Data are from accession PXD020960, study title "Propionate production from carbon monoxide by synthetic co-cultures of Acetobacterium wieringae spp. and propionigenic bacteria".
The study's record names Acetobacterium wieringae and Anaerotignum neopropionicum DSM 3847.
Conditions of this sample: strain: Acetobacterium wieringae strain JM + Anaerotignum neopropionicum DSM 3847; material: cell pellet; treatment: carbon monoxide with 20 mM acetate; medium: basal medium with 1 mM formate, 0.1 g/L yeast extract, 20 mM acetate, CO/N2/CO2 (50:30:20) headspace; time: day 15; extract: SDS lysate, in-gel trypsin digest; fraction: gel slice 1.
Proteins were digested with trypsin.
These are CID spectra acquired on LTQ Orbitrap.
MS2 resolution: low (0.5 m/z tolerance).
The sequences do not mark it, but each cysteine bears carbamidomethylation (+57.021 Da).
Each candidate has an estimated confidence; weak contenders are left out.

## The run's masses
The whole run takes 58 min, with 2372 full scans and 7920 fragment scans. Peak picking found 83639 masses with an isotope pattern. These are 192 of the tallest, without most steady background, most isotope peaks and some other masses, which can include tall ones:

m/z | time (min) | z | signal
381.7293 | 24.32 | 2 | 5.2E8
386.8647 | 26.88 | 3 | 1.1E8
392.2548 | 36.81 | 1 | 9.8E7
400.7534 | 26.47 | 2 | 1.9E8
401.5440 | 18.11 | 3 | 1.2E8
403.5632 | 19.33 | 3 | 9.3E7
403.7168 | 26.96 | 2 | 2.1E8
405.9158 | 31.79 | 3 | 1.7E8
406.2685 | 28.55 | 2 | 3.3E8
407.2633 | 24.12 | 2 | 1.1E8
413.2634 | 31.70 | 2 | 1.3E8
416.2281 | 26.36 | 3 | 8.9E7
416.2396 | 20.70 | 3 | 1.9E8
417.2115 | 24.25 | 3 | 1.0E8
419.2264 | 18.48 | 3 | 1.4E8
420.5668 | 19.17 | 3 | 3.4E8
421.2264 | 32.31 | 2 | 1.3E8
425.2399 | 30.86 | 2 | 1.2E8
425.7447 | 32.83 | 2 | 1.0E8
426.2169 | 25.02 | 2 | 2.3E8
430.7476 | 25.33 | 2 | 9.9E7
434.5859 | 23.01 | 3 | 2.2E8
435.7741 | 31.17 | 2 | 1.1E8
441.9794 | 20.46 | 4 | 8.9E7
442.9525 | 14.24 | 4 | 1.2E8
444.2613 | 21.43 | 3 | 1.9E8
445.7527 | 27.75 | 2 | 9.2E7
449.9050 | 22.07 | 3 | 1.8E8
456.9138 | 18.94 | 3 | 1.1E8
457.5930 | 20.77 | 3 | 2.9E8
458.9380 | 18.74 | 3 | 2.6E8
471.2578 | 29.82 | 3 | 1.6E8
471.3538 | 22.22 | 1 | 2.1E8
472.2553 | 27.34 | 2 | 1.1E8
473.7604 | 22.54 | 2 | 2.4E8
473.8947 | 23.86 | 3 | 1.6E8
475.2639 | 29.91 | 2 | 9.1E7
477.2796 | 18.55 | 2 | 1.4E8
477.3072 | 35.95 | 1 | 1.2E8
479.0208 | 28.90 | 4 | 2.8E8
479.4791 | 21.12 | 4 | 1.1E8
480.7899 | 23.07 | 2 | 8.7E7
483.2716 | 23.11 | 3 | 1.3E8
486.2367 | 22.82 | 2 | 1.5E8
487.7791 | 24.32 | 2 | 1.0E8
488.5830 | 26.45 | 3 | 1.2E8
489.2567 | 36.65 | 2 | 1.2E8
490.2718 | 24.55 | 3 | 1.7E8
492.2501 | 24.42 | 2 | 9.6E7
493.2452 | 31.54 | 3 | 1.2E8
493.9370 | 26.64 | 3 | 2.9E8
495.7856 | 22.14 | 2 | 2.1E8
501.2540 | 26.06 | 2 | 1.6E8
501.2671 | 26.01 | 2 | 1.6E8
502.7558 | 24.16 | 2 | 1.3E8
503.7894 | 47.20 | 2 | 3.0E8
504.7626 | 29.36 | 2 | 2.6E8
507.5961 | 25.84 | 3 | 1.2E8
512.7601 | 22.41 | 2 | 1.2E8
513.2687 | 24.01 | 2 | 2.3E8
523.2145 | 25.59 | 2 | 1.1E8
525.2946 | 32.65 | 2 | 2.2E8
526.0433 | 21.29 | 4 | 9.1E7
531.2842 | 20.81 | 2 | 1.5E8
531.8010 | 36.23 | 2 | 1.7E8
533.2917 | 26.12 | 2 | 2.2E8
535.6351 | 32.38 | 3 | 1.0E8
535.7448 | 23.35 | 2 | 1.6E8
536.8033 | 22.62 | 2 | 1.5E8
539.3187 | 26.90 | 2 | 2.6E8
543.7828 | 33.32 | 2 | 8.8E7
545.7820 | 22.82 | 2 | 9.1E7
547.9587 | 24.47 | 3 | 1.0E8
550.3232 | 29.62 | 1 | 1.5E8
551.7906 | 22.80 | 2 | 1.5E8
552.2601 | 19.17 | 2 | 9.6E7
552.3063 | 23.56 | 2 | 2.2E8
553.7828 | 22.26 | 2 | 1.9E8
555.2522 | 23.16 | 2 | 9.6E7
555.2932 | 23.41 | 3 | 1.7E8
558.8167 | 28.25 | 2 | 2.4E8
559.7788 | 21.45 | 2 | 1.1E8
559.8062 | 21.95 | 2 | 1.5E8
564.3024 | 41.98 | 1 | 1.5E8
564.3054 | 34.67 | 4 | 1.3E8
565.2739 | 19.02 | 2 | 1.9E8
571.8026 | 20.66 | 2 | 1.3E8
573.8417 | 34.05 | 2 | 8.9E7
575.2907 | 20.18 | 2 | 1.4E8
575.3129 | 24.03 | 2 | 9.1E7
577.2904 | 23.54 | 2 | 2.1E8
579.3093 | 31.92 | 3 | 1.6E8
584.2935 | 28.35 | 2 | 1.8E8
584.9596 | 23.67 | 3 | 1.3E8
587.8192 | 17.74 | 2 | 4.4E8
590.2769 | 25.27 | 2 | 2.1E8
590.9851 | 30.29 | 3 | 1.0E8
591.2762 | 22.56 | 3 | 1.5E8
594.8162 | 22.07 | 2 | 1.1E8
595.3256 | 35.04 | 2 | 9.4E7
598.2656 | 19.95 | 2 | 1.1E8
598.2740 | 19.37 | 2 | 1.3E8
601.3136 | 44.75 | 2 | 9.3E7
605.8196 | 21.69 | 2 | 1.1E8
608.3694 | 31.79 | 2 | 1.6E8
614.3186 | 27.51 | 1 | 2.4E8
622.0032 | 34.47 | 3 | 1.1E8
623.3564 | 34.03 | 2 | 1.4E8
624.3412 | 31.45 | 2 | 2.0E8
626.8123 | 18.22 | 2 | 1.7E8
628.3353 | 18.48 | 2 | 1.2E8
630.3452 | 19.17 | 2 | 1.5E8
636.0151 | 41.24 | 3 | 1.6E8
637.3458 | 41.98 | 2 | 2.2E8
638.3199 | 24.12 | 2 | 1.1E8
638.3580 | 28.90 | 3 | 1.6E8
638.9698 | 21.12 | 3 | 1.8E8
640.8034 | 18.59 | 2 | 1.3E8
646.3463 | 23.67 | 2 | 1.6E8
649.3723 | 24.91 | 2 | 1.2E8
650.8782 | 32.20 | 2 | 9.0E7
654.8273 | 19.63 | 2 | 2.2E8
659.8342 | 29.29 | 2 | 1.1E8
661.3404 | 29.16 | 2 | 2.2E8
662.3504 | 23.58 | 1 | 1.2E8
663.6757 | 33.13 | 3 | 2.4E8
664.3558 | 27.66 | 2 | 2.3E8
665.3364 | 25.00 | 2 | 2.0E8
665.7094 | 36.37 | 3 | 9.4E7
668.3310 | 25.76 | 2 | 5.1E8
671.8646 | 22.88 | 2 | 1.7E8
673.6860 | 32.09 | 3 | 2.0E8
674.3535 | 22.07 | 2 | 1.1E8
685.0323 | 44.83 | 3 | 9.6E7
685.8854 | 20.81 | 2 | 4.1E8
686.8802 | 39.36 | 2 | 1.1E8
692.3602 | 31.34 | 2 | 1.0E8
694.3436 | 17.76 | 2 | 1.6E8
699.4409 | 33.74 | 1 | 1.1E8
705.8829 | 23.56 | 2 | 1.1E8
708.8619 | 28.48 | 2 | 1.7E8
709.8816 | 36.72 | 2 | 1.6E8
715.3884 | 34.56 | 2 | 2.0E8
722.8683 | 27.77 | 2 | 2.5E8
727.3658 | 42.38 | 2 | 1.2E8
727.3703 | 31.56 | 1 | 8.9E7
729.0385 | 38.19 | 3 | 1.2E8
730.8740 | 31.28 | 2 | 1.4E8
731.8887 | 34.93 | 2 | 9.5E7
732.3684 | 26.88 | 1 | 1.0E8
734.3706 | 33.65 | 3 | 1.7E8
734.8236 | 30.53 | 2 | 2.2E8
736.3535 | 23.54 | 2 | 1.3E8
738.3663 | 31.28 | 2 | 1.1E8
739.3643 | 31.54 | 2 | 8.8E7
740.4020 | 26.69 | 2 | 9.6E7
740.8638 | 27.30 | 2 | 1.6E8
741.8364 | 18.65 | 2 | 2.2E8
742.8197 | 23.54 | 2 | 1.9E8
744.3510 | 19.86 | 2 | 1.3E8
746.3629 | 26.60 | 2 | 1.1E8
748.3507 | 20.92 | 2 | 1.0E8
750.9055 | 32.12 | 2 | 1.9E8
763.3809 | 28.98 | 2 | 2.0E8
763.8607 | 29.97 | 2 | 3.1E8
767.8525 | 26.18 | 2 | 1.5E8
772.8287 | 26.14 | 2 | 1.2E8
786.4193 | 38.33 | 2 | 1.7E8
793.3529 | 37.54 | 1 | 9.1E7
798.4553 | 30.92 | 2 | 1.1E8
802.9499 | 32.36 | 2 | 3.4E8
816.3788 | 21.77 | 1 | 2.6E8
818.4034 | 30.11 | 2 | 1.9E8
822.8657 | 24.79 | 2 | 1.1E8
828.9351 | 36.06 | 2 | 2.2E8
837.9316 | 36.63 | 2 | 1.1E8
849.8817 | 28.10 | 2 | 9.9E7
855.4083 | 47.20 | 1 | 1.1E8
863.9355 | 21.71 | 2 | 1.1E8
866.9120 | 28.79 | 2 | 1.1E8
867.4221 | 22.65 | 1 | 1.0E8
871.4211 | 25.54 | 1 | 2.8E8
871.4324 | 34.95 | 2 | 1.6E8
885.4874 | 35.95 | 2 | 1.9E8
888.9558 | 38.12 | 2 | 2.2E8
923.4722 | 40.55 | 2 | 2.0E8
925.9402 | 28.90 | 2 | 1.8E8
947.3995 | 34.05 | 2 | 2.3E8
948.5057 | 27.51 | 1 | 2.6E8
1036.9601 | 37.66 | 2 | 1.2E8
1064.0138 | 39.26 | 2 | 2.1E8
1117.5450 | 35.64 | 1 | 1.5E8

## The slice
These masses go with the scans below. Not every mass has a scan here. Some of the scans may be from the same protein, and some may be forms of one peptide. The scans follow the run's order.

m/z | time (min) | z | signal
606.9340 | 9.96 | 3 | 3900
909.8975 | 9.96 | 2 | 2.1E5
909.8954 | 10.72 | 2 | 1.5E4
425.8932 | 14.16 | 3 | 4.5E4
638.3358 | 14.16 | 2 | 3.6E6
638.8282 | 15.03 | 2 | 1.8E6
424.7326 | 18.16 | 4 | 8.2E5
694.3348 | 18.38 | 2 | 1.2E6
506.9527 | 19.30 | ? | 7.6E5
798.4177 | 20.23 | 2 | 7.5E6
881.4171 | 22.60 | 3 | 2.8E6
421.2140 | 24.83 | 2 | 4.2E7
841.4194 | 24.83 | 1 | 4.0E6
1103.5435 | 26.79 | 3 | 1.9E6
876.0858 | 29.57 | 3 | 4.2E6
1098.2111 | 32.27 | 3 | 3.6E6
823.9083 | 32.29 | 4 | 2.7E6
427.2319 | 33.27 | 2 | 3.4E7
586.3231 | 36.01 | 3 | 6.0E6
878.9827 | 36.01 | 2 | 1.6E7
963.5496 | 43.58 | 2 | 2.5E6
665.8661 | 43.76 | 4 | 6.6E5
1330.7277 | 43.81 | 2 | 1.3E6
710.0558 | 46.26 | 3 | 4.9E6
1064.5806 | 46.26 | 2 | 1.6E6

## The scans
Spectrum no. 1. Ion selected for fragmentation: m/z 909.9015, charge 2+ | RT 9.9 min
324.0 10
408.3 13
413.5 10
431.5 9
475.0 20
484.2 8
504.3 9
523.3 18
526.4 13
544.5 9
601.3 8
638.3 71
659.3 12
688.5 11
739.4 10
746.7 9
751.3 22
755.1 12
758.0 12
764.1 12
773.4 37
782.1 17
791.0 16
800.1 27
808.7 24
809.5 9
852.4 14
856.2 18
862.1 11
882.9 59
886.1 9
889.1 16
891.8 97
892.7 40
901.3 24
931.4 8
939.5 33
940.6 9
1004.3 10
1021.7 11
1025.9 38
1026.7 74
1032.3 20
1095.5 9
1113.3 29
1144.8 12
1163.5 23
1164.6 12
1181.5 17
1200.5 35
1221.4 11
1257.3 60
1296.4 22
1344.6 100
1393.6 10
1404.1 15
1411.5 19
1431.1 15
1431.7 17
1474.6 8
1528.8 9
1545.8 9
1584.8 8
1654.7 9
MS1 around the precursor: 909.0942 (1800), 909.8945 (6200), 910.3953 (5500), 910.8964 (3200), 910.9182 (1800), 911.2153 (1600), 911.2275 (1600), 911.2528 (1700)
Peptide call: TTANSSGSSSSTIDDSSSK
Estimated confidence: near certain
Runners-up: none
Source protein: Endo-1,4-beta-xylanase A (xynA1_11, A0A136WAY2, Anaerotignum neopropionicum)
Ion assignments:
324.0 10 unknown
408.3 13 y4
413.5 10 unknown
431.5 9 unknown
475.0 20 b5
484.2 8 b11^2
504.3 9 unknown
523.3 18 y5
526.4 13 unknown
544.5 9 unknown
601.3 8 b7-H2O
638.3 71 y6
659.3 12 unknown
688.5 11 b8-H2O
739.4 10 unknown
746.7 9 unknown
751.3 22 y7
755.1 12 unknown
758.0 12 unknown
764.1 12 unknown
773.4 37 y16^2
782.1 17 unknown
791.0 16 unknown
800.1 27 unknown
808.7 24 unknown
809.5 9 unknown
852.4 14 y8
856.2 18 unknown
862.1 11 unknown
882.9 59 unknown
886.1 9 unknown
889.1 16 unknown
891.8 97 unknown
892.7 40 unknown
901.3 24 unknown
931.4 8 unknown
939.5 33 y9
940.6 9 y9 iso1
1004.3 10 unknown
1021.7 11 unknown
1025.9 38 unknown
1026.7 74 y10
1032.3 20 unknown
1095.5 9 y11-H2O
1113.3 29 y11
1144.8 12 unknown
1163.5 23 b13-H2O
1164.6 12 b13-H2O iso1
1181.5 17 b13
1200.5 35 y12
1221.4 11 unknown
1257.3 60 y13
1296.4 22 b14
1344.6 100 y14
1393.6 10 b15-H2O
1404.1 15 unknown
1411.5 19 b15
1431.1 15 unknown
1431.7 17 y15
1474.6 8 unknown
1528.8 9 unknown
1545.8 9 y16
1584.8 8 unknown
1654.7 9 b18-H2O

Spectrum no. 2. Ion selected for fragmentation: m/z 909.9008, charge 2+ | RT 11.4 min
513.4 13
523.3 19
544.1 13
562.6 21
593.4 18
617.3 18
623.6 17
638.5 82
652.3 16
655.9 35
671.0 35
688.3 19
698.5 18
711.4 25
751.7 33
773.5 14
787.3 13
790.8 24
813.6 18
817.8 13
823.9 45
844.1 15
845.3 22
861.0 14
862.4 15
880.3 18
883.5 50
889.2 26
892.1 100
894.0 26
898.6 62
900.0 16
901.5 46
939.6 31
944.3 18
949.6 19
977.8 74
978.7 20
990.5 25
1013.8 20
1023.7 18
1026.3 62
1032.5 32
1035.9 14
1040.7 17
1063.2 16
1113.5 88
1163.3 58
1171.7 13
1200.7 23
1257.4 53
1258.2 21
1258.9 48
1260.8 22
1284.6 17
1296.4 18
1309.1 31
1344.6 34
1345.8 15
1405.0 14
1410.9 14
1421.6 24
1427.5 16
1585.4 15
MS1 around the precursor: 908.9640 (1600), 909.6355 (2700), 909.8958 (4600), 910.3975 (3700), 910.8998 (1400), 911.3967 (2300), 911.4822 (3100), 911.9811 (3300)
Same precursor as scan 1, but 2 min later. The peaks in common include that scan's y7, y9, y10, y11, y12, y13, y14 and y16^2.
Peptide call: TTANSSGSSSSTIDDSSSK
Estimated confidence: near certain
Runners-up: none
Source protein: Endo-1,4-beta-xylanase A (xynA1_11, A0A136WAY2, Anaerotignum neopropionicum)
Ion assignments:
513.4 13 unknown
523.3 19 y5
544.1 13 unknown
562.6 21 unknown
593.4 18 unknown
617.3 18 unknown
623.6 17 unknown
638.5 82 y6
652.3 16 unknown
655.9 35 unknown
671.0 35 unknown
688.3 19 b8-H2O
698.5 18 unknown
711.4 25 unknown
751.7 33 y7
773.5 14 y16^2
787.3 13 unknown
790.8 24 unknown
813.6 18 unknown
817.8 13 unknown
823.9 45 unknown
844.1 15 unknown
845.3 22 unknown
861.0 14 unknown
862.4 15 b10-H2O
880.3 18 b10
883.5 50 unknown
889.2 26 unknown
892.1 100 unknown
894.0 26 unknown
898.6 62 unknown
900.0 16 unknown
901.5 46 unknown
939.6 31 y9
944.3 18 unknown
949.6 19 b11-H2O
977.8 74 unknown
978.7 20 unknown
990.5 25 unknown
1013.8 20 unknown
1023.7 18 unknown
1026.3 62 y10
1032.5 32 unknown
1035.9 14 unknown
1040.7 17 unknown
1063.2 16 unknown
1113.5 88 y11
1163.3 58 unknown
1171.7 13 unknown
1200.7 23 y12
1257.4 53 y13
1258.2 21 y13 iso1
1258.9 48 unknown
1260.8 22 unknown
1284.6 17 unknown
1296.4 18 b14
1309.1 31 unknown
1344.6 34 y14
1345.8 15 unknown
1405.0 14 unknown
1410.9 14 unknown
1421.6 24 unknown
1427.5 16 unknown
1585.4 15 unknown

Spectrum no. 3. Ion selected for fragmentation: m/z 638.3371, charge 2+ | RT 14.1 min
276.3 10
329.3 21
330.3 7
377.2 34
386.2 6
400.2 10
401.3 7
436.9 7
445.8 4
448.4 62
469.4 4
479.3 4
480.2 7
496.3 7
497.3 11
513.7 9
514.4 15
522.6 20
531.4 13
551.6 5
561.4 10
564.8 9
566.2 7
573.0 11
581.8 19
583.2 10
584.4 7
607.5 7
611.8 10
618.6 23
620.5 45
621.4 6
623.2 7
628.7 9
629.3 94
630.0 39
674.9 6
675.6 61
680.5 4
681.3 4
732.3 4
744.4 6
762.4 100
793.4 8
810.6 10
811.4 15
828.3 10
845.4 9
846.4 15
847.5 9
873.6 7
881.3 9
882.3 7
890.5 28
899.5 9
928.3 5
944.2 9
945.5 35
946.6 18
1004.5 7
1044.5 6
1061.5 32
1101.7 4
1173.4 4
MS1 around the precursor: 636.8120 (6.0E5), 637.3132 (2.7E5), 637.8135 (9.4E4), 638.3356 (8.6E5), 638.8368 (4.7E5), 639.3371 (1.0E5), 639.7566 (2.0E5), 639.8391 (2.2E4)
Peptide call: LTGNQSGGIATTR
Estimated confidence: near certain
Runners-up: none
Source protein: Endo-1,4-beta-xylanase A (xynA1_11, A0A136WAY2, Anaerotignum neopropionicum)
Ion assignments:
276.3 10 y2
329.3 21 unknown
330.3 7 unknown
377.2 34 y3
386.2 6 b4
400.2 10 unknown
401.3 7 unknown
436.9 7 unknown
445.8 4 y9^2
448.4 62 y4
469.4 4 unknown
479.3 4 unknown
480.2 7 unknown
496.3 7 b5-H2O
497.3 11 b5-NH3
513.7 9 unknown
514.4 15 b5
522.6 20 y11-H2O^2
531.4 13 y11^2
551.6 5 unknown
561.4 10 y5
564.8 9 unknown
566.2 7 unknown
573.0 11 y12-H2O^2
581.8 19 unknown
583.2 10 unknown
584.4 7 unknown
607.5 7 unknown
611.8 10 unknown
618.6 23 y6
620.5 45 unknown
621.4 6 unknown
623.2 7 unknown
628.7 9 unknown
629.3 94 precursor-H2O^2
630.0 39 unknown
674.9 6 unknown
675.6 61 y7
680.5 4 unknown
681.3 4 unknown
732.3 4 unknown
744.4 6 y8-H2O
762.4 100 y8
793.4 8 unknown
810.6 10 b9-H2O
811.4 15 b9-NH3
828.3 10 b9
845.4 9 unknown
846.4 15 unknown
847.5 9 unknown
873.6 7 y9-NH3
881.3 9 unknown
882.3 7 unknown
890.5 28 y9
899.5 9 b10
928.3 5 unknown
944.2 9 unknown
945.5 35 unknown
946.6 18 unknown
1004.5 7 y10
1044.5 6 y11-NH3
1061.5 32 y11
1101.7 4 b12
1173.4 4 unknown

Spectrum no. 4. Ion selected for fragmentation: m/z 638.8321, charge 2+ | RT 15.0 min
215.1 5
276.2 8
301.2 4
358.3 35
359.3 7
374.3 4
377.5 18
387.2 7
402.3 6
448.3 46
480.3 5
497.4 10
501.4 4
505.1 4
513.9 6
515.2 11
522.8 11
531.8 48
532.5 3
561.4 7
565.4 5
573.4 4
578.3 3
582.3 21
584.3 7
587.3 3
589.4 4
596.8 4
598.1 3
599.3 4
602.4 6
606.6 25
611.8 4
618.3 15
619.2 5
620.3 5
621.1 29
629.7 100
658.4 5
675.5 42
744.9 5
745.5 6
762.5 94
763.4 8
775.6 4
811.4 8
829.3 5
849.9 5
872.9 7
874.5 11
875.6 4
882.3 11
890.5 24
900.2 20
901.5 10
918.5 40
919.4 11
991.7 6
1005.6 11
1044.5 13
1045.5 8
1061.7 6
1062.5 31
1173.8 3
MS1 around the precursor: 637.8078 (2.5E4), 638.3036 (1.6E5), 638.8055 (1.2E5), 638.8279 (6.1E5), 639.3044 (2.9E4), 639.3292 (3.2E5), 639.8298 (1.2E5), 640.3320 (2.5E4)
Relative to scan 3, this peptide measures about 0.99 Da heavier. Recurring here: scan 3's y3, y4, y5, y6, y7, y8, y9 and y11^2.
Peptide call: LTGN(+0.98)QSGGIATTR
Estimated confidence: near certain
Runners-up: none
Source protein: Endo-1,4-beta-xylanase A (xynA1_11, A0A136WAY2, Anaerotignum neopropionicum)
Ion assignments:
215.1 5 b2
276.2 8 y2
301.2 4 unknown
358.3 35 unknown
359.3 7 unknown
374.3 4 unknown
377.5 18 y3
387.2 7 b4
402.3 6 unknown
448.3 46 y4
480.3 5 unknown
497.4 10 b5-H2O
501.4 4 unknown
505.1 4 unknown
513.9 6 unknown
515.2 11 b5
522.8 11 y11-H2O^2
531.8 48 y11^2
532.5 3 unknown
561.4 7 y5
565.4 5 unknown
573.4 4 unknown
578.3 3 unknown
582.3 21 y12^2
584.3 7 b6-H2O
587.3 3 unknown
589.4 4 unknown
596.8 4 unknown
598.1 3 unknown
599.3 4 unknown
602.4 6 b6
606.6 25 unknown
611.8 4 unknown
618.3 15 y6
619.2 5 y6 iso1
620.3 5 unknown
621.1 29 unknown
629.7 100 precursor-H2O^2
658.4 5 y7-NH3
675.5 42 y7
744.9 5 unknown
745.5 6 y8-NH3
762.5 94 y8
763.4 8 y8 iso1
775.6 4 unknown
811.4 8 b9-H2O
829.3 5 b9
849.9 5 unknown
872.9 7 unknown
874.5 11 unknown
875.6 4 unknown
882.3 11 b10-H2O
890.5 24 y9
900.2 20 b10
901.5 10 unknown
918.5 40 unknown
919.4 11 unknown
991.7 6 unknown
1005.6 11 y10
1044.5 13 y11-H2O
1045.5 8 unknown
1061.7 6 unknown
1062.5 31 y11
1173.8 3 unknown

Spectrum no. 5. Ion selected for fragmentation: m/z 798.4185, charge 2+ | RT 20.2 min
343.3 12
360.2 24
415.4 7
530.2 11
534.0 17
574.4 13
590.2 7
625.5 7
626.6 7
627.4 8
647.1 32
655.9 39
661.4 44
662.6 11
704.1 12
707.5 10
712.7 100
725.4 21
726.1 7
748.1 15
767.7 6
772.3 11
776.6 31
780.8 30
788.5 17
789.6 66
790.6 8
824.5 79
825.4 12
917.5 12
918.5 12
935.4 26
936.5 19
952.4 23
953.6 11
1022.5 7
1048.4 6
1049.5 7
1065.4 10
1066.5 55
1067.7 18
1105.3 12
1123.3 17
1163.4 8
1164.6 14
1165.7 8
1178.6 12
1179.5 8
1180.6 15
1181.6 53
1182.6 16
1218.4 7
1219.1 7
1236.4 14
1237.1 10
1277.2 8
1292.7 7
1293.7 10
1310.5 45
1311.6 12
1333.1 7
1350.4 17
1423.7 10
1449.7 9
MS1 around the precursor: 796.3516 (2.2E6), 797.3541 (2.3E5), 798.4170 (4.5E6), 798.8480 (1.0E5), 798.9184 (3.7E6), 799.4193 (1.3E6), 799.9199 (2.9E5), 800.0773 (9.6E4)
Peptide call: TAIEDNKYSTINVK
Estimated confidence: near certain
Runners-up: none
Source protein: Endo-1,4-beta-xylanase A (xynA1_11, A0A136WAY2, Anaerotignum neopropionicum)
Ion assignments:
343.3 12 unknown
360.2 24 y3
415.4 7 b4
530.2 11 b5
534.0 17 y9^2
574.4 13 y5
590.2 7 unknown
625.5 7 unknown
626.6 7 unknown
627.4 8 unknown
647.1 32 unknown
655.9 39 y11^2
661.4 44 y6
662.6 11 y6 iso1
704.1 12 unknown
707.5 10 unknown
712.7 100 y12^2
725.4 21 b13^2
726.1 7 unknown
748.1 15 y13^2
767.7 6 unknown
772.3 11 b7
776.6 31 unknown
780.8 30 unknown
788.5 17 unknown
789.6 66 precursor-H2O^2
790.6 8 unknown
824.5 79 y7
825.4 12 y7 iso1
917.5 12 unknown
918.5 12 unknown
935.4 26 b8
936.5 19 b8 iso1
952.4 23 y8
953.6 11 y8 iso1
1022.5 7 b9
1048.4 6 y9-H2O
1049.5 7 y9-NH3
1065.4 10 unknown
1066.5 55 y9
1067.7 18 y9 iso1
1105.3 12 b10-H2O
1123.3 17 b10
1163.4 8 y10-H2O
1164.6 14 y10-NH3
1165.7 8 y10-NH3 iso1
1178.6 12 unknown
1179.5 8 unknown
1180.6 15 unknown
1181.6 53 y10
1182.6 16 y10 iso1
1218.4 7 b11-H2O
1219.1 7 unknown
1236.4 14 b11
1237.1 10 unknown
1277.2 8 unknown
1292.7 7 y11-H2O
1293.7 10 unknown
1310.5 45 y11
1311.6 12 y11 iso1
1333.1 7 unknown
1350.4 17 b12
1423.7 10 y12
1449.7 9 b13

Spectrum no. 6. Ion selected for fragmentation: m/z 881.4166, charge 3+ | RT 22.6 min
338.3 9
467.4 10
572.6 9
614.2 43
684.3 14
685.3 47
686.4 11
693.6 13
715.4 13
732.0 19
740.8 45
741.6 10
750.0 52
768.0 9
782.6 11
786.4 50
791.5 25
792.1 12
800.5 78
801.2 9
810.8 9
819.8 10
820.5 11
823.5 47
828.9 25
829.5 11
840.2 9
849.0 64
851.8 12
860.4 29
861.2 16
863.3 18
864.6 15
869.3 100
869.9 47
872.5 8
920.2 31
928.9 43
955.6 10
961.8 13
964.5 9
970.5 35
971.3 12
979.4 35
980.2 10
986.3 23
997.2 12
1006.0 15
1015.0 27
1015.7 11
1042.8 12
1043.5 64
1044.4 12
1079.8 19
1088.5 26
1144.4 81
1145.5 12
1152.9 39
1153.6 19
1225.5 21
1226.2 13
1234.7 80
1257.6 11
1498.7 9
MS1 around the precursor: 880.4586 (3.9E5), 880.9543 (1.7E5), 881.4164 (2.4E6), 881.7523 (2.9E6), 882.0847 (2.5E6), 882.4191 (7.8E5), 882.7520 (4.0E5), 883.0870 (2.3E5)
Peptide call: SATRPTTPANDDGTITGVTTAM(+15.99)EYR
Estimated confidence: near certain
Runners-up: none
Source protein: Endo-1,4-beta-xylanase A (xynA1_11, A0A136WAY2, Anaerotignum neopropionicum)
Ion assignments:
338.3 9 y2
467.4 10 y3
572.6 9 unknown
614.2 43 y4 or b6
684.3 14 b14-H2O^2
685.3 47 y5
686.4 11 y5 iso1
693.6 13 b14^2
715.4 13 b7
732.0 19 unknown
740.8 45 b15-H2O^2
741.6 10 unknown
750.0 52 b15^2
768.0 9 unknown
782.6 11 unknown
786.4 50 y6
791.5 25 b16-H2O^2
792.1 12 unknown
800.5 78 b16^2
801.2 9 unknown
810.8 9 unknown
819.8 10 unknown
820.5 11 unknown
823.5 47 y15^2
828.9 25 b17^2 or y23^3
829.5 11 unknown
840.2 9 unknown
849.0 64 unknown
851.8 12 unknown
860.4 29 unknown
861.2 16 unknown
863.3 18 unknown
864.6 15 unknown
869.3 100 b18-H2O^2 or y7-H2O
869.9 47 unknown
872.5 8 unknown
920.2 31 unknown
928.9 43 b19^2
955.6 10 y18-H2O^2
961.8 13 unknown
964.5 9 y18^2
970.5 35 b20-H2O^2
971.3 12 unknown
979.4 35 b20^2
980.2 10 unknown
986.3 23 y8
997.2 12 unknown
1006.0 15 b21-H2O^2 or y19-H2O^2
1015.0 27 y19^2 or b21^2
1015.7 11 unknown
1042.8 12 unknown
1043.5 64 y9
1044.4 12 y9 iso1
1079.8 19 unknown
1088.5 26 b22^2
1144.4 81 y10
1145.5 12 y10 iso1
1152.9 39 b23^2
1153.6 19 unknown
1225.5 21 b24-H2O^2
1226.2 13 unknown
1234.7 80 b24^2
1257.6 11 y11
1498.7 9 b15

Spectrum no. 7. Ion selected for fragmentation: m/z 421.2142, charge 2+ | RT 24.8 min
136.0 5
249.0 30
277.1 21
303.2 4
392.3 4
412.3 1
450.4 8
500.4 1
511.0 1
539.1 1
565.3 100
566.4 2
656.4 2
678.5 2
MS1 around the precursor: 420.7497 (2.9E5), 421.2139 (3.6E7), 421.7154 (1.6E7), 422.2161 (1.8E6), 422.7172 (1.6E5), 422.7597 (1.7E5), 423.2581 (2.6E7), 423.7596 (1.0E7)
Peptide call: YIDFGAR
Estimated confidence: near certain
Runners-up: none
Source protein: Endo-1,4-beta-xylanase A (xynA1_11, A0A136WAY2, Anaerotignum neopropionicum)
Ion assignments:
136.0 5 unknown
249.0 30 a2
277.1 21 b2
303.2 4 y3
392.3 4 b3
412.3 1 unknown
450.4 8 y4
500.4 1 unknown
511.0 1 unknown
539.1 1 b4
565.3 100 y5
566.4 2 y5 iso1
656.4 2 unknown
678.5 2 unknown

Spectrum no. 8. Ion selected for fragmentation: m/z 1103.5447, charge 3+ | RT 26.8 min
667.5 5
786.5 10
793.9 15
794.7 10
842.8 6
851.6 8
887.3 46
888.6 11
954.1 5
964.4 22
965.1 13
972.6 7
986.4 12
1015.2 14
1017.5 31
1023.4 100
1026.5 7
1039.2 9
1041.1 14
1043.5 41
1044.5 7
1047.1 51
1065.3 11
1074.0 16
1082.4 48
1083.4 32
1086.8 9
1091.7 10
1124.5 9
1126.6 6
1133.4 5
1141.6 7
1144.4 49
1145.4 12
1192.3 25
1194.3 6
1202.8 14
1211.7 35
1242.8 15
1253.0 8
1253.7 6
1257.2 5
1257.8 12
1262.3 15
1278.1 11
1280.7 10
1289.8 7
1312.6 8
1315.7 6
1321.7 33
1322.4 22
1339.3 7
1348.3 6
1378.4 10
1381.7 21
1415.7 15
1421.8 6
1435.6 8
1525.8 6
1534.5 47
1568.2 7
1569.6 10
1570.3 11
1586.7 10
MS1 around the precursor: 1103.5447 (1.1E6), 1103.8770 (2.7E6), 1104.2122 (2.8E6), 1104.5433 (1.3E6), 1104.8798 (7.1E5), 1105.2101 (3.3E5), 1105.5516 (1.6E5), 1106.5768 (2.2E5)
Relative to scan 6, the neutral mass is about 666.38 Da heavier. The peaks in common include that scan's y8, y9, y10 and y18^2. Shifted by that mass, divided by the ion's charge: scan 6's b7 to 1381.7 (b14 here), b16^2 to 1133.4 (b23^2 here), b19^2 to 1262.3 (b26^2 here), b22^2 to 1421.8 (b29^2 here), b24^2 to 1568.2 (b31^2 here).
Peptide call: AVAPTNLSATRPTTPANDDGTITGVTTAM(+15.99)EYR
Estimated confidence: near certain
Runners-up: none
Source protein: Endo-1,4-beta-xylanase A (xynA1_11, A0A136WAY2, Anaerotignum neopropionicum)
Ion assignments:
667.5 5 unknown
786.5 10 unknown
793.9 15 unknown
794.7 10 unknown
842.8 6 unknown
851.6 8 unknown
887.3 46 y7
888.6 11 unknown
954.1 5 unknown
964.4 22 y18^2
965.1 13 unknown
972.6 7 unknown
986.4 12 y8
1015.2 14 y19^2
1017.5 31 unknown
1023.4 100 y29^3
1026.5 7 unknown
1039.2 9 unknown
1041.1 14 unknown
1043.5 41 y9
1044.5 7 y9 iso1
1047.1 51 y30^3
1065.3 11 y20^2
1074.0 16 b22-H2O^2 or y31-H2O^3
1082.4 48 b11
1083.4 32 b11 iso1
1086.8 9 unknown
1091.7 10 unknown
1124.5 9 b23-H2O^2
1126.6 6 unknown
1133.4 5 b23^2
1141.6 7 unknown
1144.4 49 y10
1145.4 12 y10 iso1
1192.3 25 y22^2
1194.3 6 unknown
1202.8 14 unknown
1211.7 35 b25^2
1242.8 15 y23^2
1253.0 8 unknown
1253.7 6 unknown
1257.2 5 unknown
1257.8 12 unknown
1262.3 15 b26^2
1278.1 11 y24^2
1280.7 10 b13
1289.8 7 unknown
1312.6 8 unknown
1315.7 6 unknown
1321.7 33 y25^2
1322.4 22 unknown
1339.3 7 b28-H2O^2
1348.3 6 b28^2
1378.4 10 y26^2
1381.7 21 b14
1415.7 15 y13
1421.8 6 b29^2
1435.6 8 y27^2
1525.8 6 unknown
1534.5 47 y29^2
1568.2 7 b31^2
1569.6 10 y30^2
1570.3 11 unknown
1586.7 10 unknown

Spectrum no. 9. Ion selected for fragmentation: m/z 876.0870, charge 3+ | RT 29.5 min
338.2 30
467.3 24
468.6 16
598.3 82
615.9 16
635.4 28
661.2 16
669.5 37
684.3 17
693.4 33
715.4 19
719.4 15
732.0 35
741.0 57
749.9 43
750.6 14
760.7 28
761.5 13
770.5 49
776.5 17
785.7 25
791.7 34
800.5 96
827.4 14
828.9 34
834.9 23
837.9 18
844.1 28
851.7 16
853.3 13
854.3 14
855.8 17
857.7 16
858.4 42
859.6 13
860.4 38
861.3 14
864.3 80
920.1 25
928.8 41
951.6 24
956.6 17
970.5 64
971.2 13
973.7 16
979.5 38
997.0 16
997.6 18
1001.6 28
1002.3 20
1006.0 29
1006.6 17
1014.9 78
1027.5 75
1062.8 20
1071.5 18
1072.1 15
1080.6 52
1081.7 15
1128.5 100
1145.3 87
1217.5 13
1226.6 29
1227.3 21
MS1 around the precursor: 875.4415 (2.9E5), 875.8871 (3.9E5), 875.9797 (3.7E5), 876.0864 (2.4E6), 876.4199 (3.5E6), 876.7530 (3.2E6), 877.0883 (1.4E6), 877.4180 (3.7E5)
Relative to scan 6, this peptide measures about 15.99 Da lighter. Recurring here: that scan's b7, b14^2, b15^2, b16^2, b19^2, b20^2, y2 and y3. Shifted by that mass, divided by the ion's charge: that scan's b22^2 to 1080.6, b23^2 to 1145.3, b24^2 to 1226.6, y5 to 669.5, y6 to 770.5.
Peptide call: SATRPTTPANDDGTITGVTTAMEYR
Estimated confidence: near certain
Runners-up: none
Source protein: Endo-1,4-beta-xylanase A (xynA1_11, A0A136WAY2, Anaerotignum neopropionicum)
Ion assignments:
338.2 30 y2
467.3 24 y3
468.6 16 unknown
598.3 82 y4
615.9 16 unknown
635.4 28 unknown
661.2 16 unknown
669.5 37 y5
684.3 17 unknown
693.4 33 b14^2
715.4 19 b7
719.4 15 unknown
732.0 35 unknown
741.0 57 b15-H2O^2
749.9 43 b15^2
750.6 14 unknown
760.7 28 unknown
761.5 13 unknown
770.5 49 y6
776.5 17 unknown
785.7 25 unknown
791.7 34 unknown
800.5 96 b16^2
827.4 14 unknown
828.9 34 b17^2
834.9 23 unknown
837.9 18 unknown
844.1 28 unknown
851.7 16 unknown
853.3 13 unknown
854.3 14 unknown
855.8 17 unknown
857.7 16 unknown
858.4 42 unknown
859.6 13 unknown
860.4 38 unknown
861.3 14 unknown
864.3 80 unknown
920.1 25 b19-H2O^2
928.8 41 b19^2
951.6 24 unknown
956.6 17 y18^2
970.5 64 y8
971.2 13 unknown
973.7 16 unknown
979.5 38 b20^2
997.0 16 unknown
997.6 18 b10
1001.6 28 unknown
1002.3 20 unknown
1006.0 29 b21-H2O^2
1006.6 17 unknown
1014.9 78 b21^2
1027.5 75 y9
1062.8 20 unknown
1071.5 18 unknown
1072.1 15 unknown
1080.6 52 b22^2
1081.7 15 unknown
1128.5 100 y10
1145.3 87 b23^2
1217.5 13 unknown
1226.6 29 b24^2
1227.3 21 unknown

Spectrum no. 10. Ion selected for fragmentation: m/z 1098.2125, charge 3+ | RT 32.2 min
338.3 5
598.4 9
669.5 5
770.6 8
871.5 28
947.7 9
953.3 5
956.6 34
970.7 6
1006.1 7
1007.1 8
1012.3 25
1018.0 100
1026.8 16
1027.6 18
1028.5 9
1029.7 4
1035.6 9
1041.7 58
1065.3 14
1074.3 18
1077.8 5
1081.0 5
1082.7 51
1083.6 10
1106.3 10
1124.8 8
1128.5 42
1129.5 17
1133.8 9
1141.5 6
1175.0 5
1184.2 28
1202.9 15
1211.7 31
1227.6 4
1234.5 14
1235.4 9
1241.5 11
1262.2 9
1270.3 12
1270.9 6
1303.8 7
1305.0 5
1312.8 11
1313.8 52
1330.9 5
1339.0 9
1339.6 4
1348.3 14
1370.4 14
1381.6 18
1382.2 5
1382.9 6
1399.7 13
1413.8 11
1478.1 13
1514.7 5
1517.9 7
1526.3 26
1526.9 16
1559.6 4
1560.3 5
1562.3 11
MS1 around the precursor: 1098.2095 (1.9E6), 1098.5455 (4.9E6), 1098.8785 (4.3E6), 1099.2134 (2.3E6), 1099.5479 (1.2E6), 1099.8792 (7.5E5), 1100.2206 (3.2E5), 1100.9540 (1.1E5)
Against scan 8, this peptide measures about 16.00 Da lighter. Recurring here: scan 8's b11, b23^2, b25^2, b26^2 and b28^2. Shifted by that mass, divided by the ion's charge: that scan's b29^2 to 1413.8, y7 to 871.5, y8 to 970.7, y9 to 1027.6, y10 to 1128.5.
Peptide call: AVAPTNLSATRPTTPANDDGTITGVTTAMEYR
Estimated confidence: near certain
Runners-up: none
Source protein: Endo-1,4-beta-xylanase A (xynA1_11, A0A136WAY2, Anaerotignum neopropionicum)
Ion assignments:
338.3 5 y2
598.4 9 y4
669.5 5 y5
770.6 8 y6
871.5 28 y7
947.7 9 b19^2 or y18-H2O^2
953.3 5 unknown
956.6 34 y18^2
970.7 6 y8
1006.1 7 unknown
1007.1 8 y19^2
1012.3 25 unknown
1018.0 100 unknown
1026.8 16 b21^2
1027.6 18 y9
1028.5 9 y9 iso1
1029.7 4 unknown
1035.6 9 unknown
1041.7 58 y30^3
1065.3 14 unknown
1074.3 18 b22-H2O^2
1077.8 5 unknown
1081.0 5 unknown
1082.7 51 b11
1083.6 10 b11 iso1
1106.3 10 y21^2
1124.8 8 b23-H2O^2
1128.5 42 y10
1129.5 17 y10 iso1
1133.8 9 b23^2
1141.5 6 unknown
1175.0 5 y22-H2O^2
1184.2 28 y22^2
1202.9 15 b25-H2O^2
1211.7 31 b25^2
1227.6 4 unknown
1234.5 14 y23^2
1235.4 9 unknown
1241.5 11 y11
1262.2 9 b26^2
1270.3 12 y24^2
1270.9 6 unknown
1303.8 7 b27-H2O^2
1305.0 5 unknown
1312.8 11 b27^2
1313.8 52 y25^2
1330.9 5 unknown
1339.0 9 unknown
1339.6 4 unknown
1348.3 14 b28^2
1370.4 14 y26^2
1381.6 18 b14 or y13-H2O
1382.2 5 unknown
1382.9 6 unknown
1399.7 13 y13
1413.8 11 b29^2
1478.1 13 y28^2 or b30^2
1514.7 5 y14
1517.9 7 unknown
1526.3 26 y29^2
1526.9 16 unknown
1559.6 4 unknown
1560.3 5 unknown
1562.3 11 unknown

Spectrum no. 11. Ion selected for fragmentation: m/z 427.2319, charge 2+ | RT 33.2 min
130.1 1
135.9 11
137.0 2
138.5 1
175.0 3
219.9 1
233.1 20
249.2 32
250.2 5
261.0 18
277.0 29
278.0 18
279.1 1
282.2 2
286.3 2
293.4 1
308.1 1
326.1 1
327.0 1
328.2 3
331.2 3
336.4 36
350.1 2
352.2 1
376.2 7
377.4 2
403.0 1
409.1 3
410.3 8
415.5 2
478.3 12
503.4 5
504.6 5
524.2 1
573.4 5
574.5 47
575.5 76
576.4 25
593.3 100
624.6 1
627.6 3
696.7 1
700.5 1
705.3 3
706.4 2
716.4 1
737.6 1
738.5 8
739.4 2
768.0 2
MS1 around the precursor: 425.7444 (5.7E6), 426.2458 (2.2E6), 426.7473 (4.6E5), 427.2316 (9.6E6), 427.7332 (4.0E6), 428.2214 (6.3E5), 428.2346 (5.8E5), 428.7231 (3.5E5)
Peptide call: FIDFGVR
Estimated confidence: likely
Runners-up: none
Source protein: Endo-1,4-beta-xylanase A (xynA1_11, A0A136WAY2, Anaerotignum neopropionicum), if the peptide is right
Ion assignments:
130.1 1 unknown
135.9 11 unknown
137.0 2 unknown
138.5 1 unknown
175.0 3 y1
219.9 1 unknown
233.1 20 a2
249.2 32 unknown
250.2 5 unknown
261.0 18 b2
277.0 29 unknown
278.0 18 unknown
279.1 1 unknown
282.2 2 unknown
286.3 2 unknown
293.4 1 unknown
308.1 1 unknown
326.1 1 unknown
327.0 1 unknown
328.2 3 unknown
331.2 3 y3
336.4 36 unknown
350.1 2 unknown
352.2 1 unknown
376.2 7 b3
377.4 2 b3 iso1
403.0 1 unknown
409.1 3 unknown
410.3 8 unknown
415.5 2 unknown
478.3 12 y4
503.4 5 unknown
504.6 5 unknown
524.2 1 unknown
573.4 5 unknown
574.5 47 unknown
575.5 76 unknown
576.4 25 unknown
593.3 100 y5
624.6 1 unknown
627.6 3 unknown
696.7 1 unknown
700.5 1 unknown
705.3 3 unknown
706.4 2 unknown
716.4 1 unknown
737.6 1 unknown
738.5 8 unknown
739.4 2 unknown
768.0 2 unknown

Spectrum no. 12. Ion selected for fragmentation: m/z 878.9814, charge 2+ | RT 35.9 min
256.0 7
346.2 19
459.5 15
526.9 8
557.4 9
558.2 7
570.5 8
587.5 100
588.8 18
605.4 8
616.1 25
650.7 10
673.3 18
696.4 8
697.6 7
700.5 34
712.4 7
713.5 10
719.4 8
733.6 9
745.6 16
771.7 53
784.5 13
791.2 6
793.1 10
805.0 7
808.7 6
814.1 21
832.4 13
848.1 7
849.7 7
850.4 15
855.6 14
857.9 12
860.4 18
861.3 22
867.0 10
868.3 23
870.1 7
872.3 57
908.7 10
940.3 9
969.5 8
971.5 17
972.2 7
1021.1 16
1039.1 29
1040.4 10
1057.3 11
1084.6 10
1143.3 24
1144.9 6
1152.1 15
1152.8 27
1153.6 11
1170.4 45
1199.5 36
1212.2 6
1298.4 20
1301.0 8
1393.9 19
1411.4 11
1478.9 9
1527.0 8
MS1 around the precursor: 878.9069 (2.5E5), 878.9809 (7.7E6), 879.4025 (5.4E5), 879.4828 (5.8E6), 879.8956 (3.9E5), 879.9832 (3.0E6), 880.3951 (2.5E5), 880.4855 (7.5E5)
Peptide call: TLNQTDLVTAIQINGR
Estimated confidence: near certain
Runners-up: none
Source protein: Endo-1,4-beta-xylanase A (xynA1_11, A0A136WAY2, Anaerotignum neopropionicum)
Ion assignments:
256.0 7 unknown
346.2 19 y3
459.5 15 y4
526.9 8 unknown
557.4 9 unknown
558.2 7 unknown
570.5 8 unknown
587.5 100 y5
588.8 18 unknown
605.4 8 unknown
616.1 25 unknown
650.7 10 unknown
673.3 18 b6
696.4 8 unknown
697.6 7 unknown
700.5 34 y6
712.4 7 unknown
713.5 10 unknown
719.4 8 unknown
733.6 9 unknown
745.6 16 unknown
771.7 53 y7
784.5 13 unknown
791.2 6 unknown
793.1 10 unknown
805.0 7 unknown
808.7 6 unknown
814.1 21 unknown
832.4 13 unknown
848.1 7 unknown
849.7 7 unknown
850.4 15 unknown
855.6 14 unknown
857.9 12 unknown
860.4 18 unknown
861.3 22 unknown
867.0 10 unknown
868.3 23 b8-NH3
870.1 7 precursor-H2O^2
872.3 57 y8
908.7 10 unknown
940.3 9 unknown
969.5 8 b9-NH3
971.5 17 y9
972.2 7 unknown
1021.1 16 unknown
1039.1 29 unknown
1040.4 10 b10-NH3
1057.3 11 b10
1084.6 10 y10
1143.3 24 unknown
1144.9 6 unknown
1152.1 15 unknown
1152.8 27 unknown
1153.6 11 unknown
1170.4 45 b11
1199.5 36 y11
1212.2 6 unknown
1298.4 20 unknown
1301.0 8 unknown
1393.9 19 b13-H2O
1411.4 11 unknown
1478.9 9 unknown
1527.0 8 unknown

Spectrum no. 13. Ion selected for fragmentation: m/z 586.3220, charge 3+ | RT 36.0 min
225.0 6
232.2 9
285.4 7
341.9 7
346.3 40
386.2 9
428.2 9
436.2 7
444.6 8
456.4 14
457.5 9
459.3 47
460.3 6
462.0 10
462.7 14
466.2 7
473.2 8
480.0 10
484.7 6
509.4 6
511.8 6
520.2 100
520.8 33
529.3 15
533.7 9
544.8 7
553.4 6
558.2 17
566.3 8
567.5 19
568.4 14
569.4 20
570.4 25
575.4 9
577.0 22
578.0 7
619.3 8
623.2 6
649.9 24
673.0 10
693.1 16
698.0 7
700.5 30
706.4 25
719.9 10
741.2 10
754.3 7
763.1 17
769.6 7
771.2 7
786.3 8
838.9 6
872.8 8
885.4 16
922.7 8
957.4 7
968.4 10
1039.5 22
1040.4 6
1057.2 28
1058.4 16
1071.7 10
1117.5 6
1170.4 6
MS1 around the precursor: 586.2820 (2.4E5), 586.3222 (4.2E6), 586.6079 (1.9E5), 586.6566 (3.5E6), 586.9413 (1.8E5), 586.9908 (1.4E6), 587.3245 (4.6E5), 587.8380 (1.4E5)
Same neutral mass as scan 12, in a different charge state and at about the same time. Shared peaks include scan 12's y3, y4 and y6.
Peptide call: TLNQTDLVTAIQINGR
Estimated confidence: near certain
Runners-up: none
Source protein: Endo-1,4-beta-xylanase A (xynA1_11, A0A136WAY2, Anaerotignum neopropionicum)
Ion assignments:
225.0 6 unknown
232.2 9 y2
285.4 7 unknown
341.9 7 unknown
346.3 40 y3
386.2 9 y7^2
428.2 9 unknown
436.2 7 unknown
444.6 8 unknown
456.4 14 unknown
457.5 9 unknown
459.3 47 y4
460.3 6 y4 iso1
462.0 10 unknown
462.7 14 unknown
466.2 7 unknown
473.2 8 unknown
480.0 10 unknown
484.7 6 b9-H2O^2
509.4 6 unknown
511.8 6 unknown
520.2 100 b10-H2O^2
520.8 33 unknown
529.3 15 b10^2
533.7 9 unknown
544.8 7 unknown
553.4 6 unknown
558.2 17 b5
566.3 8 unknown
567.5 19 unknown
568.4 14 unknown
569.4 20 y5-H2O
570.4 25 unknown
575.4 9 unknown
577.0 22 b11-H2O^2
578.0 7 unknown
619.3 8 unknown
623.2 6 unknown
649.9 24 b12^2
673.0 10 unknown
693.1 16 unknown
698.0 7 unknown
700.5 30 y6
706.4 25 unknown
719.9 10 unknown
741.2 10 unknown
754.3 7 unknown
763.1 17 unknown
769.6 7 unknown
771.2 7 unknown
786.3 8 b7
838.9 6 unknown
872.8 8 unknown
885.4 16 b8
922.7 8 unknown
957.4 7 unknown
968.4 10 b9-H2O
1039.5 22 b10-H2O
1040.4 6 unknown
1057.2 28 unknown
1058.4 16 unknown
1071.7 10 unknown
1117.5 6 unknown
1170.4 6 unknown

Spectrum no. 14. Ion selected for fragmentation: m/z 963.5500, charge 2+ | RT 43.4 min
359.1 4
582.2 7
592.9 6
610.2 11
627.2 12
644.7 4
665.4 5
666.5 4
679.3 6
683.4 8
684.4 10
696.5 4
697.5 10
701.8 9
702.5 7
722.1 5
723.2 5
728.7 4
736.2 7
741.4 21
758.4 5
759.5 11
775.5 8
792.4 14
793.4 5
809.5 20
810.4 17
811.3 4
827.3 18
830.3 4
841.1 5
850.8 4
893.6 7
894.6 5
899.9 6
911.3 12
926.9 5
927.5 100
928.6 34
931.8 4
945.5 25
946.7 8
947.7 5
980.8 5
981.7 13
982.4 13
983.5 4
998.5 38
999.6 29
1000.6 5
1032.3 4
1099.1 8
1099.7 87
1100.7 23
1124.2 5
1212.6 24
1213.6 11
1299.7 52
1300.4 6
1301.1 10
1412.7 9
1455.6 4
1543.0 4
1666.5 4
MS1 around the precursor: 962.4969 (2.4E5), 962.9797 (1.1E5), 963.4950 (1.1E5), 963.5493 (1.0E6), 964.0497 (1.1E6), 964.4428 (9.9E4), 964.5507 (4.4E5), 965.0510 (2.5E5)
Peptide call: NIDGNLSITAPSVTAIVLK
Estimated confidence: near certain
Runners-up: none
Source protein: Endo-1,4-beta-xylanase A (xynA1_11, A0A136WAY2, Anaerotignum neopropionicum)
Ion assignments:
359.1 4 y3
582.2 7 unknown
592.9 6 unknown
610.2 11 b6-NH3
627.2 12 b6
644.7 4 unknown
665.4 5 unknown
666.5 4 unknown
679.3 6 unknown
683.4 8 unknown
684.4 10 unknown
696.5 4 unknown
697.5 10 unknown
701.8 9 unknown
702.5 7 unknown
722.1 5 unknown
723.2 5 unknown
728.7 4 unknown
736.2 7 unknown
741.4 21 unknown
758.4 5 unknown
759.5 11 unknown
775.5 8 unknown
792.4 14 y16^2
793.4 5 unknown
809.5 20 b8-H2O
810.4 17 unknown
811.3 4 unknown
827.3 18 b8
830.3 4 y8
841.1 5 unknown
850.8 4 unknown
893.6 7 unknown
894.6 5 unknown
899.9 6 unknown
911.3 12 b9-NH3
926.9 5 unknown
927.5 100 y9
928.6 34 y9 iso1
931.8 4 unknown
945.5 25 unknown
946.7 8 unknown
947.7 5 unknown
980.8 5 unknown
981.7 13 y10-NH3 or b10-H2O
982.4 13 unknown
983.5 4 unknown
998.5 38 y10
999.6 29 unknown
1000.6 5 unknown
1032.3 4 unknown
1099.1 8 unknown
1099.7 87 y11
1100.7 23 y11 iso1
1124.2 5 unknown
1212.6 24 y12
1213.6 11 y12 iso1
1299.7 52 y13
1300.4 6 unknown
1301.1 10 unknown
1412.7 9 y14
1455.6 4 unknown
1543.0 4 unknown
1666.5 4 unknown

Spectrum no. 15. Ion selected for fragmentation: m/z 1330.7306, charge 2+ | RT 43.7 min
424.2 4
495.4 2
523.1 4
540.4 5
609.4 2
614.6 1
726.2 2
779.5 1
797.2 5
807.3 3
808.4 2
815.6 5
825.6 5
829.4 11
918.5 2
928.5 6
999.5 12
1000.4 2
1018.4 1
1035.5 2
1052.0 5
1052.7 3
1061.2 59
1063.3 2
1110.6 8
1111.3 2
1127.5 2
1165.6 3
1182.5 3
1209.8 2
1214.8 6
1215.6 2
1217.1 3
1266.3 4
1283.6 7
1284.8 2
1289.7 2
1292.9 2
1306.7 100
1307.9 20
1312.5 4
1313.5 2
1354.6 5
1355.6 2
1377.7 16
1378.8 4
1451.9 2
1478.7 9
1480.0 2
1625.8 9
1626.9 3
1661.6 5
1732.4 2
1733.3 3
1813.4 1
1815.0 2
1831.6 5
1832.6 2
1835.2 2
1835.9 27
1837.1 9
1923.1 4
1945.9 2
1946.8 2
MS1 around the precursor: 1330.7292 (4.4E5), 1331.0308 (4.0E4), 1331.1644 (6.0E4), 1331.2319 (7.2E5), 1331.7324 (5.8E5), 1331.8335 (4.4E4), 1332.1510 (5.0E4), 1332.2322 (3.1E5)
Peptide call: GAVNVVPTSPLFTAPPIAVNTNEPVR
Estimated confidence: near certain
Runners-up: none
Source protein: Endo-1,4-beta-xylanase A (xynA1_11, A0A136WAY2, Anaerotignum neopropionicum)
Ion assignments:
424.2 4 b5-NH3
495.4 2 unknown
523.1 4 b6-NH3
540.4 5 b6
609.4 2 unknown
614.6 1 unknown
726.2 2 unknown
779.5 1 unknown
797.2 5 a9
807.3 3 b9-H2O
808.4 2 unknown
815.6 5 unknown
825.6 5 b9
829.4 11 y7
918.5 2 unknown
928.5 6 y8
999.5 12 y9
1000.4 2 y9 iso1
1018.4 1 unknown
1035.5 2 b11
1052.0 5 y20-H2O^2
1052.7 3 unknown
1061.2 59 y20^2
1063.3 2 unknown
1110.6 8 y21^2
1111.3 2 unknown
1127.5 2 unknown
1165.6 3 b12-NH3
1182.5 3 b12
1209.8 2 y11
1214.8 6 unknown
1215.6 2 unknown
1217.1 3 y23^2
1266.3 4 unknown
1283.6 7 b13
1284.8 2 b13 iso1
1289.7 2 unknown
1292.9 2 unknown
1306.7 100 y12
1307.9 20 unknown
1312.5 4 unknown
1313.5 2 unknown
1354.6 5 b14
1355.6 2 b14 iso1
1377.7 16 y13
1378.8 4 y13 iso1
1451.9 2 unknown
1478.7 9 y14
1480.0 2 unknown
1625.8 9 y15
1626.9 3 y15 iso1
1661.6 5 unknown
1732.4 2 unknown
1733.3 3 unknown
1813.4 1 unknown
1815.0 2 unknown
1831.6 5 unknown
1832.6 2 unknown
1835.2 2 unknown
1835.9 27 y17
1837.1 9 y17 iso1
1923.1 4 y18
1945.9 2 unknown
1946.8 2 unknown

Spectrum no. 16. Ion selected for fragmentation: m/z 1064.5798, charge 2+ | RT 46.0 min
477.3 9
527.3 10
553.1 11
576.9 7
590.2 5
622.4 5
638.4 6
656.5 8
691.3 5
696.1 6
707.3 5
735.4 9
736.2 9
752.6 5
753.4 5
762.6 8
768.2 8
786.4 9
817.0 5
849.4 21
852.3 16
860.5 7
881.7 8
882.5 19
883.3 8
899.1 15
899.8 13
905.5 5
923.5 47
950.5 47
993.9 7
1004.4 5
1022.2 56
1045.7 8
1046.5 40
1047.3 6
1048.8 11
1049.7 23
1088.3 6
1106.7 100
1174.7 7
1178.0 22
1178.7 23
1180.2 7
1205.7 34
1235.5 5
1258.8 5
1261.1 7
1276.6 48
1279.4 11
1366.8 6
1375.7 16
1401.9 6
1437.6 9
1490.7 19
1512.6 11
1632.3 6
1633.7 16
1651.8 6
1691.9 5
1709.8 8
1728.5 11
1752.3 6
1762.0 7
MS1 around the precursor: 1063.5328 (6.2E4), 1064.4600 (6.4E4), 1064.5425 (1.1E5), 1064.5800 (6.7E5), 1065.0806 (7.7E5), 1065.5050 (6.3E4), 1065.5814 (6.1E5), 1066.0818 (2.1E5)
Peptide call: VGPIEAADVAVGVTSATITGTAK
Estimated confidence: near certain
Runners-up: none
Source protein: Endo-1,4-beta-xylanase A (xynA1_11, A0A136WAY2, Anaerotignum neopropionicum)
Ion assignments:
477.3 9 y5
527.3 10 unknown
553.1 11 unknown
576.9 7 unknown
590.2 5 y6
622.4 5 unknown
638.4 6 b7
656.5 8 unknown
691.3 5 y7
696.1 6 unknown
707.3 5 unknown
735.4 9 b8-H2O
736.2 9 unknown
752.6 5 unknown
753.4 5 b8
762.6 8 y8
768.2 8 unknown
786.4 9 unknown
817.0 5 y18^2
849.4 21 y9
852.3 16 b9
860.5 7 unknown
881.7 8 y19^2
882.5 19 unknown
883.3 8 unknown
899.1 15 unknown
899.8 13 unknown
905.5 5 b10-H2O
923.5 47 b10
950.5 47 y10
993.9 7 unknown
1004.4 5 b11-H2O
1022.2 56 b11
1045.7 8 unknown
1046.5 40 unknown
1047.3 6 unknown
1048.8 11 unknown
1049.7 23 y11
1088.3 6 unknown
1106.7 100 y12
1174.7 7 unknown
1178.0 22 unknown
1178.7 23 b13
1180.2 7 unknown
1205.7 34 y13
1235.5 5 unknown
1258.8 5 y14-H2O
1261.1 7 unknown
1276.6 48 y14
1279.4 11 unknown
1366.8 6 b15
1375.7 16 y15
1401.9 6 unknown
1437.6 9 b16
1490.7 19 y16
1512.6 11 unknown
1632.3 6 unknown
1633.7 16 b18-H2O
1651.8 6 b18
1691.9 5 unknown
1709.8 8 unknown
1728.5 11 unknown
1752.3 6 unknown
1762.0 7 y19

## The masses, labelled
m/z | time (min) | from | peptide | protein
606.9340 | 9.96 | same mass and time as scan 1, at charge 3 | TTANSSGSSSSTIDDSSSK | Endo-1,4-beta-xylanase A (A0A136WAY2)
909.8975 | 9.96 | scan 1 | TTANSSGSSSSTIDDSSSK | Endo-1,4-beta-xylanase A (A0A136WAY2)
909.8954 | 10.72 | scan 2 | TTANSSGSSSSTIDDSSSK | Endo-1,4-beta-xylanase A (A0A136WAY2)
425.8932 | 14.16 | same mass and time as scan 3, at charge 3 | LTGNQSGGIATTR | Endo-1,4-beta-xylanase A (A0A136WAY2)
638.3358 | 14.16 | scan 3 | LTGNQSGGIATTR | Endo-1,4-beta-xylanase A (A0A136WAY2)
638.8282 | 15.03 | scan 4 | LTGN(+0.98)QSGGIATTR | Endo-1,4-beta-xylanase A (A0A136WAY2)
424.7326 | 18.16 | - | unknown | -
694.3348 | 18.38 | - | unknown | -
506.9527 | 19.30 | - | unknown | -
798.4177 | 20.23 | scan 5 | TAIEDNKYSTINVK | Endo-1,4-beta-xylanase A (A0A136WAY2)
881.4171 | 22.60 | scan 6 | SATRPTTPANDDGTITGVTTAM(+15.99)EYR | Endo-1,4-beta-xylanase A (A0A136WAY2)
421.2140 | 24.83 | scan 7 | YIDFGAR | Endo-1,4-beta-xylanase A (A0A136WAY2)
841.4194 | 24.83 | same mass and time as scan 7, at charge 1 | YIDFGAR | Endo-1,4-beta-xylanase A (A0A136WAY2)
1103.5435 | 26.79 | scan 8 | AVAPTNLSATRPTTPANDDGTITGVTTAM(+15.99)EYR | Endo-1,4-beta-xylanase A (A0A136WAY2)
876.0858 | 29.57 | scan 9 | SATRPTTPANDDGTITGVTTAMEYR | Endo-1,4-beta-xylanase A (A0A136WAY2)
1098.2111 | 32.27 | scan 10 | AVAPTNLSATRPTTPANDDGTITGVTTAMEYR | Endo-1,4-beta-xylanase A (A0A136WAY2)
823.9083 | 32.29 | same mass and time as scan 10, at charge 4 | AVAPTNLSATRPTTPANDDGTITGVTTAMEYR | Endo-1,4-beta-xylanase A (A0A136WAY2)
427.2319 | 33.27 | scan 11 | FIDFGVR (uncertain) | Endo-1,4-beta-xylanase A (A0A136WAY2), if the peptide is right
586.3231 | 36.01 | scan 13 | TLNQTDLVTAIQINGR | Endo-1,4-beta-xylanase A (A0A136WAY2)
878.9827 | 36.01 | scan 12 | TLNQTDLVTAIQINGR | Endo-1,4-beta-xylanase A (A0A136WAY2)
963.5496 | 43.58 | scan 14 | NIDGNLSITAPSVTAIVLK | Endo-1,4-beta-xylanase A (A0A136WAY2)
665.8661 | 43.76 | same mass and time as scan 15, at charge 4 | GAVNVVPTSPLFTAPPIAVNTNEPVR | Endo-1,4-beta-xylanase A (A0A136WAY2)
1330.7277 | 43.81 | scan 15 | GAVNVVPTSPLFTAPPIAVNTNEPVR | Endo-1,4-beta-xylanase A (A0A136WAY2)
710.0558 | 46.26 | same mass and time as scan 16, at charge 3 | VGPIEAADVAVGVTSATITGTAK | Endo-1,4-beta-xylanase A (A0A136WAY2)
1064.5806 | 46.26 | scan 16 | VGPIEAADVAVGVTSATITGTAK | Endo-1,4-beta-xylanase A (A0A136WAY2)

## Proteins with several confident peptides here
- Scans 1, 2, 3, 4, 5, 6, 7, 8, 9, 10, 12, 13, 14, 15 and 16: 10 peptides of Endo-1,4-beta-xylanase A (xynA1_11, A0A136WAY2, Anaerotignum neopropionicum). These scans cover residues 418-436, 450-463, 488-506, 549-590, 745-776 and 1002-1044 of its 1477 residues. Scan 11 may belong here too.